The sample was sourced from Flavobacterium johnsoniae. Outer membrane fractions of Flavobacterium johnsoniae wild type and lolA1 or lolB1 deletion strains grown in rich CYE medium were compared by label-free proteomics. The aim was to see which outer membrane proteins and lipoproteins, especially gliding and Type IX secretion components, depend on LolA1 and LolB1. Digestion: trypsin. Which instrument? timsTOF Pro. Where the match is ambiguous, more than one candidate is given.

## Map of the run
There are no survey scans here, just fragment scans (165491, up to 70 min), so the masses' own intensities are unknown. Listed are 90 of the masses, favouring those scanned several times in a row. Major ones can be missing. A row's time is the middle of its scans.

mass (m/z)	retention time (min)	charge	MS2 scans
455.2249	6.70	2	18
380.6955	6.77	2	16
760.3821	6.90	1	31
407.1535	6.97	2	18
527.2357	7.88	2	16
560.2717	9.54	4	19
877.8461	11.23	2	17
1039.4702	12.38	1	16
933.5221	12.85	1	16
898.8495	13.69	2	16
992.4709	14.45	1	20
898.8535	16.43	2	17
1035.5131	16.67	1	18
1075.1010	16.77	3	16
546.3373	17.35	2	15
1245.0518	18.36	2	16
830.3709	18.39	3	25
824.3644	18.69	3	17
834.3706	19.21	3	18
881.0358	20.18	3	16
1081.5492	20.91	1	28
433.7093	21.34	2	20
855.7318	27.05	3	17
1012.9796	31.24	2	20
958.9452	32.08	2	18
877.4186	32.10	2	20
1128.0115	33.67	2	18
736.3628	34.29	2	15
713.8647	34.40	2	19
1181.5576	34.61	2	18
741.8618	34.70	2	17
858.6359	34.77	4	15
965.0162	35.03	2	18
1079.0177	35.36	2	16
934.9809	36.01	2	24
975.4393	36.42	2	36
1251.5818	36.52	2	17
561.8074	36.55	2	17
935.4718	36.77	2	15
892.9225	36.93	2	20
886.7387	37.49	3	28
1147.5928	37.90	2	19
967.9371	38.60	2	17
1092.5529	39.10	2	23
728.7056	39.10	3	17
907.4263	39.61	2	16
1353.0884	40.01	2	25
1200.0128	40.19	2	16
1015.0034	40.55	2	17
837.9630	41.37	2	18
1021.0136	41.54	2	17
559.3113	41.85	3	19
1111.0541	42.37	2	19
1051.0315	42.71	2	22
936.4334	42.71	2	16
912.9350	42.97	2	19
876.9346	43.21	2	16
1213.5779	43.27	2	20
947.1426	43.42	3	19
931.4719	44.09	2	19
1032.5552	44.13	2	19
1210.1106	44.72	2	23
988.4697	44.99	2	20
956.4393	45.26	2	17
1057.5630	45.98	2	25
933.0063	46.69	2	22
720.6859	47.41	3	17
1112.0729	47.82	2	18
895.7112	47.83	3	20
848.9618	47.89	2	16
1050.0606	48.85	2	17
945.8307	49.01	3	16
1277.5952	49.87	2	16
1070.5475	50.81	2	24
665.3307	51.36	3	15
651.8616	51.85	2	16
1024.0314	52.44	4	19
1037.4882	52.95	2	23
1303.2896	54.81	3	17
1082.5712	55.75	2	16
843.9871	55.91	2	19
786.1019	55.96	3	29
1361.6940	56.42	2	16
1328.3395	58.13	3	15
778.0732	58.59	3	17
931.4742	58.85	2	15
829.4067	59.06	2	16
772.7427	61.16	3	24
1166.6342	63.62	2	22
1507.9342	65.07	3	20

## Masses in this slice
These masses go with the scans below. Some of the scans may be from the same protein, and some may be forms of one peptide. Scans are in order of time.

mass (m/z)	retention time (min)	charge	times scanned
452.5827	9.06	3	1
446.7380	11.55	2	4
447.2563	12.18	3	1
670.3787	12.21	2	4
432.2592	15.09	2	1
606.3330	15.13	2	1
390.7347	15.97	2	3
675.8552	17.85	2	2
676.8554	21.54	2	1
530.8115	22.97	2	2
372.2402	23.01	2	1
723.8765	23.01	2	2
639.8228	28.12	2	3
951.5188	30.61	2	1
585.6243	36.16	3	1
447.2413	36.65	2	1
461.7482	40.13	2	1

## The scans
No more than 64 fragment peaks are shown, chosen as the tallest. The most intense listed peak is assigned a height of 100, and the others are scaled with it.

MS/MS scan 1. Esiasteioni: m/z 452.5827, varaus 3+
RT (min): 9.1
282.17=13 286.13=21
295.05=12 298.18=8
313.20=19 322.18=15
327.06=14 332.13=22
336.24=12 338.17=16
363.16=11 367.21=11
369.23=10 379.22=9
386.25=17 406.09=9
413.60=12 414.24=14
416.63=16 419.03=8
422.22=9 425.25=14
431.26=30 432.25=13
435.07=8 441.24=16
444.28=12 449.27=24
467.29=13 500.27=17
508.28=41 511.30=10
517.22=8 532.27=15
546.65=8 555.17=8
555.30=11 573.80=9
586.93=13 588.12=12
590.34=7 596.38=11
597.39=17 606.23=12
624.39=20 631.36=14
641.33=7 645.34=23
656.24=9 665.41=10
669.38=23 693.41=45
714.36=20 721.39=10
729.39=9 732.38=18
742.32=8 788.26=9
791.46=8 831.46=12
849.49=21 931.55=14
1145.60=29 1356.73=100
Fragment assignments:
ion	m/z
y4	508.28
y5 +H	645.34
y6 +S	732.38
b3 +KRE	414.24
b4 +P	511.30
b5 +I	624.39
y4-CH4SO	444.28
y6-H2O	714.36
b6-H2O	693.41
b7-NH3	831.46
a3	386.25
Ranking:
  KREPISHIM[+15.9949]TK (highly likely)
From: CBS domain-containing protein (SAMN05444388_101878, A0A1M5HIM7)

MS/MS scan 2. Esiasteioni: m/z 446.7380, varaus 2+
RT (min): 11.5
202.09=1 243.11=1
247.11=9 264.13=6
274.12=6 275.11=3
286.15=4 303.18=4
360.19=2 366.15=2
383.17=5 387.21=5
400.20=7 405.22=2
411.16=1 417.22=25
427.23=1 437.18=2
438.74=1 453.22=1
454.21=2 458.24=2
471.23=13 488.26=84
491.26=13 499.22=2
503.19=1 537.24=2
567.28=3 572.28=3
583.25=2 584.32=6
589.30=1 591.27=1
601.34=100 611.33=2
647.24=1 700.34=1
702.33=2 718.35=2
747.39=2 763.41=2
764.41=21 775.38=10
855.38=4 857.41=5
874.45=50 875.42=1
Fragment assignments:
ion	m/z
y2 +QR	303.18
y3 +N	417.22
y4 +A	488.26
y5 +L	601.34
y6 +Y	764.41
b3 +QYL	405.22
b6 +ANQ	718.35
y2-NH3	286.15
y3-NH3	400.20
y4-NH3	471.23
y5-NH3	584.32
b2-H2O	274.12
b3-H2O	387.21
b4-H2O	458.24
b5-H2O	572.28
b6-H2O	700.34
a2	264.13
internal LANQ	427.23
Ranking:
  QYLANQR (almost certain)
From: Large ribosomal subunit protein uL4 (rplD, A5FMY0)

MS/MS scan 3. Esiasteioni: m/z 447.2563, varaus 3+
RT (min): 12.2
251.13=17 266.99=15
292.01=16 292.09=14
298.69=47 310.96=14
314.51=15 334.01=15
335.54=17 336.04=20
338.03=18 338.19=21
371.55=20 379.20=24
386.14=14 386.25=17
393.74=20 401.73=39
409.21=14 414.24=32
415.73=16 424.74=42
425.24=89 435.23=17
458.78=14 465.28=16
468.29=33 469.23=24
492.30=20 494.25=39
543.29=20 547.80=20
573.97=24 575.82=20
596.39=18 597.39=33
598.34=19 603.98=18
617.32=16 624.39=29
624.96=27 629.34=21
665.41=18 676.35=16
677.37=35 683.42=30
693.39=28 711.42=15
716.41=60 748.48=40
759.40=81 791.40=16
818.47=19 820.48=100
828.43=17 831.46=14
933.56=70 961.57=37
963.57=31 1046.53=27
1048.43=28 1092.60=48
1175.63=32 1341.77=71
Fragment assignments:
ion	m/z
y3 +MTK	379.20
y5 +HI	629.34
b3 +KRE	414.24
b5 +PI	624.39
b6 +S	711.42
b7^2+ +H	424.74
b8 +I	961.57
b9 +M	1092.60
b7-NH3	831.46
b7-H2O^2+	415.73
b10-H2O	1175.63
a3	386.25
a5	596.39
a6	683.42
a8	933.56
Ranking:
  KREPISHIMTK (highly likely)
From: CBS domain-containing protein (SAMN05444388_101878, A0A1M5HIM7)

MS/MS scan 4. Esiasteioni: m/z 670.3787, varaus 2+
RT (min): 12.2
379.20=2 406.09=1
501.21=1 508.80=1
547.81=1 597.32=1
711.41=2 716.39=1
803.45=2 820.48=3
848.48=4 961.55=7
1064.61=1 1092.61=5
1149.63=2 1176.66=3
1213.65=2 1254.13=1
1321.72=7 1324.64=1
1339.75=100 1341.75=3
The same neutral mass as scan 3, in a different charge state and at about the same time. Recurring here: scan 3's b6, b8, b9 and y3.
Fragment assignments:
ion	m/z
y3 +MTK	379.20
y6 +SHI	716.39
b6	711.41
b7 +H	848.48
b8 +I	961.55
b9 +M	1092.61
b10^2+ +T	597.32
a7	820.48
a9	1064.61
p	1339.75
Ranking:
  KREPISHIMTK (almost certain)
From: CBS domain-containing protein (SAMN05444388_101878, A0A1M5HIM7)

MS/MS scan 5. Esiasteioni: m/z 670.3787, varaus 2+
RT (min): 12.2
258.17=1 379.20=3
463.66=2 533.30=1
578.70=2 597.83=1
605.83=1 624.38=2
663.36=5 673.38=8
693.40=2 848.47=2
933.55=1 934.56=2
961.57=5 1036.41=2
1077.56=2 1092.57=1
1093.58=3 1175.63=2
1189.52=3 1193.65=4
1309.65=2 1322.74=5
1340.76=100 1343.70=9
The same precursor as scan 4 and at about the same time. Shared peaks include that scan's b7, b8 and y3.
Fragment assignments:
ion	m/z
y3 +MTK	379.20
b5	624.38
b7 +SH	848.47
b8 +I	961.57
b10 +MT	1193.65
y10-NH3^2+	597.83
b6-H2O	693.40
b10-H2O	1175.63
Ranking:
  KREPISHIMTK (highly likely)
From: CBS domain-containing protein (SAMN05444388_101878, A0A1M5HIM7)

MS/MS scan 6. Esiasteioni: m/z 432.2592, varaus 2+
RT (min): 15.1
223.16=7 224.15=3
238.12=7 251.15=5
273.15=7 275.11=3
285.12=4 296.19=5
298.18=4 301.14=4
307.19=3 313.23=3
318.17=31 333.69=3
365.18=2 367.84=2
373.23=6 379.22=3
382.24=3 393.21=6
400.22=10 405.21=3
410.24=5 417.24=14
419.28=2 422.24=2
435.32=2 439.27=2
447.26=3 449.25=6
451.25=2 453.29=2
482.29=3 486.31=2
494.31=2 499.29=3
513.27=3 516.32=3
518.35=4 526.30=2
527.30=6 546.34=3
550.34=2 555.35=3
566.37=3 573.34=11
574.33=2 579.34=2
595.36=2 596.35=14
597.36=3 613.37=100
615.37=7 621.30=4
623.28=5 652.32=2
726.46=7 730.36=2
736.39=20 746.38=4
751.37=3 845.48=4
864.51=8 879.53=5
Fragment assignments:
ion	m/z
y3 +NGK	318.17
y4 +V	417.24
y5 +V	516.32
y6 +P	613.37
y6^2+	307.19
y7 +L	726.46
b2 +HL	251.15
b5 +PVV	546.34
y3-NH3	301.14
y4-NH3	400.22
y5-NH3	499.29
y6-NH3	596.35
a2	223.16
a5	518.35
internal PVVN	410.24
Ranking:
  HLPVVNGK (almost certain)
From: CBS domain-containing protein (SAMN05444388_101878, A0A1M5HIM7)

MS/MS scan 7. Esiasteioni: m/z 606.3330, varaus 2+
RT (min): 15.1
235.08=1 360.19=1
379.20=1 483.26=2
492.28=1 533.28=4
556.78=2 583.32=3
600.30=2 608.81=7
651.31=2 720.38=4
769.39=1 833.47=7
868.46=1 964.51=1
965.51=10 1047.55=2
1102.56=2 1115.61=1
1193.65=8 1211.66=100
Relative to scan 4, this peptide measures about 128.09 Da lighter. The peaks in common include that scan's y3. Shifted by that mass, divided by the ion's charge: that scan's b6 to 583.32 (b5 here), b7 to 720.38 (b6 here), b8 to 833.47 (b7 here), b9 to 964.51 (b8 here), b10^2+ to 533.28 (b9^2+ here).
Fragment assignments:
ion	m/z
y3 +MTK	379.20
y4 +I	492.28
b5	583.32
b6 +H	720.38
b7 +I	833.47
b8 +M	964.51
b9^2+ +T	533.28
b9-H2O	1047.55
p	1211.66
Ranking:
  REPISHIMTK (highly likely)
From: CBS domain-containing protein (SAMN05444388_101878, A0A1M5HIM7)

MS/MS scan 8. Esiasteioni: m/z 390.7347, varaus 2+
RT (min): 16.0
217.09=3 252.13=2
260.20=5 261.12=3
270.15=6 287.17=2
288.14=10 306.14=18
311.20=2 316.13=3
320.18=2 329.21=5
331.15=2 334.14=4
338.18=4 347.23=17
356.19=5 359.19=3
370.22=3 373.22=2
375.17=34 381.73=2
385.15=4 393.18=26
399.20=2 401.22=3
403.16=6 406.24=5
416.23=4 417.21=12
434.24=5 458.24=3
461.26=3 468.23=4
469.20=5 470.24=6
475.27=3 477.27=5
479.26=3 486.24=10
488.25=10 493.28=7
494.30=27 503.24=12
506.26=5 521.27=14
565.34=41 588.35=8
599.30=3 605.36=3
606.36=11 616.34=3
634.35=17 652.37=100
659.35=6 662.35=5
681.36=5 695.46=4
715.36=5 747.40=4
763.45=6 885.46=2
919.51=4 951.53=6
Fragment assignments:
ion	m/z
y2 +IK	260.20
y3 +S	347.23
y4 +F	494.30
y5 +A	565.34
y6 +S	652.37
b4	434.24
b5 +S	521.27
b6 +I	634.35
y4-NH3	477.27
b3-NH3	270.15
b4-H2O	416.23
b4-NH3	417.21
b5-H2O^2+	252.13
b6-H2O	616.34
a4	406.24
a5	493.28
a6	606.36
p-H2O^2+	381.73
internal SAF-H2O	288.14
internal SAF	306.14
internal SAFS	393.18
Ranking:
  KSAFSIK (almost certain)
From: Large ribosomal subunit protein uL4 (rplD, A5FMY0)

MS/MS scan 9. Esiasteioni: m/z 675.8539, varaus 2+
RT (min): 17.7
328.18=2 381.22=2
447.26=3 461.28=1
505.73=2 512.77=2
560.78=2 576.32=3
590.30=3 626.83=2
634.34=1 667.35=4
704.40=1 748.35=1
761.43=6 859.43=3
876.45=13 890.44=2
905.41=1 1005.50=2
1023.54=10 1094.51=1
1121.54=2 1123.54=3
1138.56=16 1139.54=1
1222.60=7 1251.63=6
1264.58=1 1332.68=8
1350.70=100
Fragment assignments:
ion	m/z
y4	461.28
y5 +D	576.32
y6 +K	704.40
y7 +G	761.43
y7^2+	381.22
y8 +N[+0.9840]	876.45
y9 +F	1023.54
y10 +D	1138.56
y11 +L	1251.63
b8	890.44
y8-NH3	859.43
y9-H2O	1005.50
y10-NH3	1121.54
y10-H2O^2+	560.78
p-NH3^2+	667.35
p	1350.70
Ranking:
  VLDFN[+0.9840]GKDTGRK (almost certain)
From: Large ribosomal subunit protein uL4 (rplD, A5FMY0)

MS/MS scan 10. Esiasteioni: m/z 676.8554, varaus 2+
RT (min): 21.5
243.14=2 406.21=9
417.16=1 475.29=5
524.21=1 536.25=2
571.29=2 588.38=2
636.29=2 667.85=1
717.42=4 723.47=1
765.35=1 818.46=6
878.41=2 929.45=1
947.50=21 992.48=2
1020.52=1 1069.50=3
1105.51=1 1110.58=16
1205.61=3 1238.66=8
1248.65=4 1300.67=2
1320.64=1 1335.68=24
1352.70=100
Fragment assignments: no ion series assigned
Ranking: no peptide assigned

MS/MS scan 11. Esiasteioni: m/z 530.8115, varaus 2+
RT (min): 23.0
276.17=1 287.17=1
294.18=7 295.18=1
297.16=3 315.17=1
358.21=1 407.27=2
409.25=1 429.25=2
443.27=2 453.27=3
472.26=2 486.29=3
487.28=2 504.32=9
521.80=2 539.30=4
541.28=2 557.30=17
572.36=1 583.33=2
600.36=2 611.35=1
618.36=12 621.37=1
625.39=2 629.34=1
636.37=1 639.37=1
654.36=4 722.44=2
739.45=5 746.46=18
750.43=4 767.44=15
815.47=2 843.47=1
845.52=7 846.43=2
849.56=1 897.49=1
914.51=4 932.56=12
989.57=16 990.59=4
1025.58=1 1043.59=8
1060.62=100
Fragment assignments:
ion	m/z
y2 +FK	294.18
y3 +L	407.27
y4 +P	504.32
y5 +N	618.36
y6 +K	746.46
y7 +V	845.52
y8 +S	932.56
y9 +G	989.57
b4	315.17
b5 +K	443.27
b6 +N	557.30
b7 +P	654.36
b8 +L	767.44
b9 +F	914.51
y2-H2O	276.17
y9-H2O^2+	486.29
b6-H2O	539.30
b9-NH3	897.49
a4	287.17
a8	739.45
p-H2O^2+	521.80
p	1060.62
internal PLF	358.21
internal NPLF	472.26
Ranking:
  AGSVKNPLFK (almost certain)
From: Large ribosomal subunit protein uL4 (rplD, A5FMY0)

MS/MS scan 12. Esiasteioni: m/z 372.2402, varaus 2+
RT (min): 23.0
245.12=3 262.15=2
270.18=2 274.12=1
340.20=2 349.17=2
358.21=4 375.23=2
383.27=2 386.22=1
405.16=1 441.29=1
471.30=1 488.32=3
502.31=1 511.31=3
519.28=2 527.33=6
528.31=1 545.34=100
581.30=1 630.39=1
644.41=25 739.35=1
Fragment assignments:
ion	m/z
y2 +SR	262.15
y3 +I	375.23
y4 +I	488.32
y5 +G	545.34
y6 +V	644.41
y2-NH3	245.12
y3-NH3	358.21
y4-NH3	471.30
y5-H2O	527.33
y5-NH3	528.31
internal VGI	270.18
internal VGII	383.27
Ranking:
  VVGIISR (almost certain)
From: CBS domain-containing protein (SAMN05444388_101878, A0A1M5HIM7)

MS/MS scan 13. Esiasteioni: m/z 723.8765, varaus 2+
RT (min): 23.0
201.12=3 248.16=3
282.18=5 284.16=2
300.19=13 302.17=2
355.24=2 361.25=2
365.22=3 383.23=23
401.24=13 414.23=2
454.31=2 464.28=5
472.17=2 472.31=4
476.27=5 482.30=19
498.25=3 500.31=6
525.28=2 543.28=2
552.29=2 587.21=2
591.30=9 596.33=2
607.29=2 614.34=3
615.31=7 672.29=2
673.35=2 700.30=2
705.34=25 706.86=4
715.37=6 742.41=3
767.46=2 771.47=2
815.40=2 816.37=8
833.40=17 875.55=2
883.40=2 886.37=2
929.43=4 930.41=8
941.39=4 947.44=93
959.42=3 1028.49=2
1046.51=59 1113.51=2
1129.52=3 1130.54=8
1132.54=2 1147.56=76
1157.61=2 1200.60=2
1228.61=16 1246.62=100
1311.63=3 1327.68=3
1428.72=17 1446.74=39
Fragment assignments:
ion	m/z
y2 +TK	248.16
y3 +L	361.25
y4 +D	476.27
y5 +D	591.30
y6 +N	705.34
y7 +Q	833.40
y8 +N	947.44
y9 +V	1046.51
y10 +T	1147.56
y11 +V	1246.62
y12^2+ +V	673.35
b2 +TV	201.12
b3 +V	300.19
b4 +T	401.24
b5 +V	500.31
b6 +N	614.34
b7 +Q	742.41
y7-H2O	815.40
y7-NH3	816.37
y8-H2O	929.43
y8-NH3	930.41
y9-H2O	1028.49
y10-NH3	1130.54
y11-H2O	1228.61
y11-NH3^2+	615.31
y12-H2O	1327.68
b3-H2O	282.18
b4-H2O	383.23
b5-H2O	482.30
b6-H2O	596.33
a5	472.31
p-NH3^2+	715.37
p	1446.74
internal VTVN	414.23
Ranking:
  TVVTVNQNDDLTK (almost certain)
From: CBS domain-containing protein (SAMN05444388_101878, A0A1M5HIM7)

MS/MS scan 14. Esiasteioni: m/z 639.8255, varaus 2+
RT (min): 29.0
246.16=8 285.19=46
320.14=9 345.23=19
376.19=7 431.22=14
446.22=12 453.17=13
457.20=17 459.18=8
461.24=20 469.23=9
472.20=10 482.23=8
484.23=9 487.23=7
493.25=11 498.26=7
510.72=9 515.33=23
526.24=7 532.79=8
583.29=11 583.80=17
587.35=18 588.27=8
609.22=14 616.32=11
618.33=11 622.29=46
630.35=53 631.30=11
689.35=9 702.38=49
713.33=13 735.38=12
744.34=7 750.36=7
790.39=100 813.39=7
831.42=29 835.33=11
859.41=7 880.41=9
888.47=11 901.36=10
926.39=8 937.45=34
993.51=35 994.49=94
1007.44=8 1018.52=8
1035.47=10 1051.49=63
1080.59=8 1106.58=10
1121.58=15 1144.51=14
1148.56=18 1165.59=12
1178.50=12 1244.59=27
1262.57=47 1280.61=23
Fragment assignments:
ion	m/z
y2 +AR	246.16
y3 +V	345.23
y5 +AV	515.33
y6 +D	630.35
y7 +C[+57.0215]	790.39
y8 +F	937.45
y8^2+	469.23
y9 +N	1051.49
b7	835.33
p-NH3^2+	631.30
Ranking:
  LNNFC[+57.0215]DAVVAR (highly likely)
From: Phage abortive infection protein (Fjoh_3577, A5FDX6)

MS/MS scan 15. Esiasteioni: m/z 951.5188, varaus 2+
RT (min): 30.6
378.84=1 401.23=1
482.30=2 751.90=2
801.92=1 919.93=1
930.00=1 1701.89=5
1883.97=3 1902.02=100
Fragment assignments:
ion	m/z
y14^2+	801.92
y15 +V	1701.89
b4	401.23
b5-H2O	482.30
p	1902.02
Ranking:
  TVVTVNQNDDLTKVVEK (about even)
From: CBS domain-containing protein (SAMN05444388_101878, A0A1M5HIM7), if the peptide is right

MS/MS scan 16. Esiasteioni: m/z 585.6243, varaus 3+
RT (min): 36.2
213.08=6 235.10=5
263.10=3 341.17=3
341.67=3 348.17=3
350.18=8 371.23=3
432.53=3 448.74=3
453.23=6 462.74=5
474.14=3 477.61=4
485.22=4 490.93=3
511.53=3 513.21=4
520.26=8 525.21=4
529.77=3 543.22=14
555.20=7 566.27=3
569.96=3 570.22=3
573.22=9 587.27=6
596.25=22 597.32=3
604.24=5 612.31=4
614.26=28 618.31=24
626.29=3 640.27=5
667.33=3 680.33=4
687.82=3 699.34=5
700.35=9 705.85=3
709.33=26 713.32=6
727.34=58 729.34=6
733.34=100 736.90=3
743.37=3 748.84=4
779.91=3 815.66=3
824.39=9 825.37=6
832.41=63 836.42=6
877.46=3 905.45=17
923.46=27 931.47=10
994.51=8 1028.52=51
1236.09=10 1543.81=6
Fragment assignments:
ion	m/z
y5	618.31
y6 +D	733.34
y7 +V	832.41
y8 +V	931.47
y9 +P	1028.52
b4	543.22
b5 +A	614.26
b6 +L	727.34
b7 +P	824.39
b8 +V	923.46
y3-H2O	371.23
b4-H2O	525.21
b5-H2O	596.25
b6-H2O	709.33
b8-H2O	905.45
b8-H2O^2+	453.23
a6	699.34
internal EFHA	485.22
Ranking:
  EEFHALPVVDNDELK (almost certain)
From: CBS domain-containing protein (SAMN05444388_101878, A0A1M5HIM7)

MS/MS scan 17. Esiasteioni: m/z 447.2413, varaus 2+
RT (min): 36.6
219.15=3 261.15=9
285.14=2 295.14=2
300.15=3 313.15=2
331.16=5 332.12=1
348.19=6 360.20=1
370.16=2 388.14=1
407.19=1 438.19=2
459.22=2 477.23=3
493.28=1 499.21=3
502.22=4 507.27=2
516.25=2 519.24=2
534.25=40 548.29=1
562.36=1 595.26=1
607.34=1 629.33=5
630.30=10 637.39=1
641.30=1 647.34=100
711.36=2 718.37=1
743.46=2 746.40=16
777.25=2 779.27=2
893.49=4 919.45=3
Fragment assignments:
ion	m/z
y2 +NK	261.15
y3 +S	348.19
y4 +E	477.23
y5 +G	534.25
y6 +L	647.34
y7 +V	746.40
y3-NH3	331.16
y4-H2O	459.22
y5-H2O	516.25
y6-H2O	629.33
y6-NH3	630.30
a2	219.15
Ranking:
  FVLGESNK (almost certain)
From: Large ribosomal subunit protein uL4 (rplD, A5FMY0)

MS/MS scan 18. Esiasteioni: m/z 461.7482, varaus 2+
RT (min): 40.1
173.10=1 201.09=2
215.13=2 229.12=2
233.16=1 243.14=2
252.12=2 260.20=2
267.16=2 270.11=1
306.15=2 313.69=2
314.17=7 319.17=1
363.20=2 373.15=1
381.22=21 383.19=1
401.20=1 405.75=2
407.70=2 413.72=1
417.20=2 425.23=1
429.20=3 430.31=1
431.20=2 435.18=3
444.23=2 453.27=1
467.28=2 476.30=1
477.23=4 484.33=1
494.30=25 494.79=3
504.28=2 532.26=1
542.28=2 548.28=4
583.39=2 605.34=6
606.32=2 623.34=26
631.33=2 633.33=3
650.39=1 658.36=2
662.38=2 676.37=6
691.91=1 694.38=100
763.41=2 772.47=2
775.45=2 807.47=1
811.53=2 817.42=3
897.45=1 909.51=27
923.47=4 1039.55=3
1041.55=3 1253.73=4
Fragment assignments:
ion	m/z
y3 +FSK	381.22
y4 +I	494.30
y5 +E	623.34
y6 +A	694.38
y7 +L	807.47
b2 +DL	229.12
b4 +AE	429.20
b5 +I	542.28
y3-H2O	363.20
y5-H2O	605.34
y5-NH3	606.32
y6-H2O	676.37
a4	401.20
internal LAE	314.17
Ranking:
  DLAEIFSK (almost certain)
From: CBS domain-containing protein (SAMN05444388_101878, A0A1M5HIM7)

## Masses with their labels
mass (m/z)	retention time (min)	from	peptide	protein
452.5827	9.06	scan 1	KREPISHIM[+15.9949]TK	CBS domain-containing protein (A0A1M5HIM7)
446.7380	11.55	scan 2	QYLANQR	rplD
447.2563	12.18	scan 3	KREPISHIMTK	CBS domain-containing protein (A0A1M5HIM7)
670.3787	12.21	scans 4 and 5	KREPISHIMTK	CBS domain-containing protein (A0A1M5HIM7)
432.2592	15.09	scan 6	HLPVVNGK	CBS domain-containing protein (A0A1M5HIM7)
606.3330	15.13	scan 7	REPISHIMTK	CBS domain-containing protein (A0A1M5HIM7)
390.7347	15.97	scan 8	KSAFSIK	rplD
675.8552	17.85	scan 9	VLDFN[+0.9840]GKDTGRK	rplD
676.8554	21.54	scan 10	no label	-
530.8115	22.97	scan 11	AGSVKNPLFK	rplD
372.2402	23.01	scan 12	VVGIISR	CBS domain-containing protein (A0A1M5HIM7)
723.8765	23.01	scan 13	TVVTVNQNDDLTK	CBS domain-containing protein (A0A1M5HIM7)
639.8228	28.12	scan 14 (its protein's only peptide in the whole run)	LNNFC[+57.0215]DAVVAR	Phage abortive infection protein (A5FDX6) (rests on one peptide)
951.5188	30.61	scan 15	TVVTVNQNDDLTKVVEK (uncertain)	CBS domain-containing protein (A0A1M5HIM7), if the peptide is right
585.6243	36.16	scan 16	EEFHALPVVDNDELK	CBS domain-containing protein (A0A1M5HIM7)
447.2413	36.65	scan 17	FVLGESNK	rplD
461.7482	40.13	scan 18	DLAEIFSK	CBS domain-containing protein (A0A1M5HIM7)

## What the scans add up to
- Scans 1, 3, 4, 5, 6, 7, 12, 13, 16 and 18: 7 peptides of CBS domain-containing protein (SAMN05444388_101878, A0A1M5HIM7). These scans cover residues 3-26, 38-45, 47-53 and 100-122 of its 139 residues. Scan 15 may belong here too.
- Scans 2, 8, 9, 11 and 17: 5 peptides of Large ribosomal subunit protein uL4 (rplD, A5FMY0). These scans cover residues 5-16, 39-45, 75-84, 111-117 and 155-162 of its 209 residues.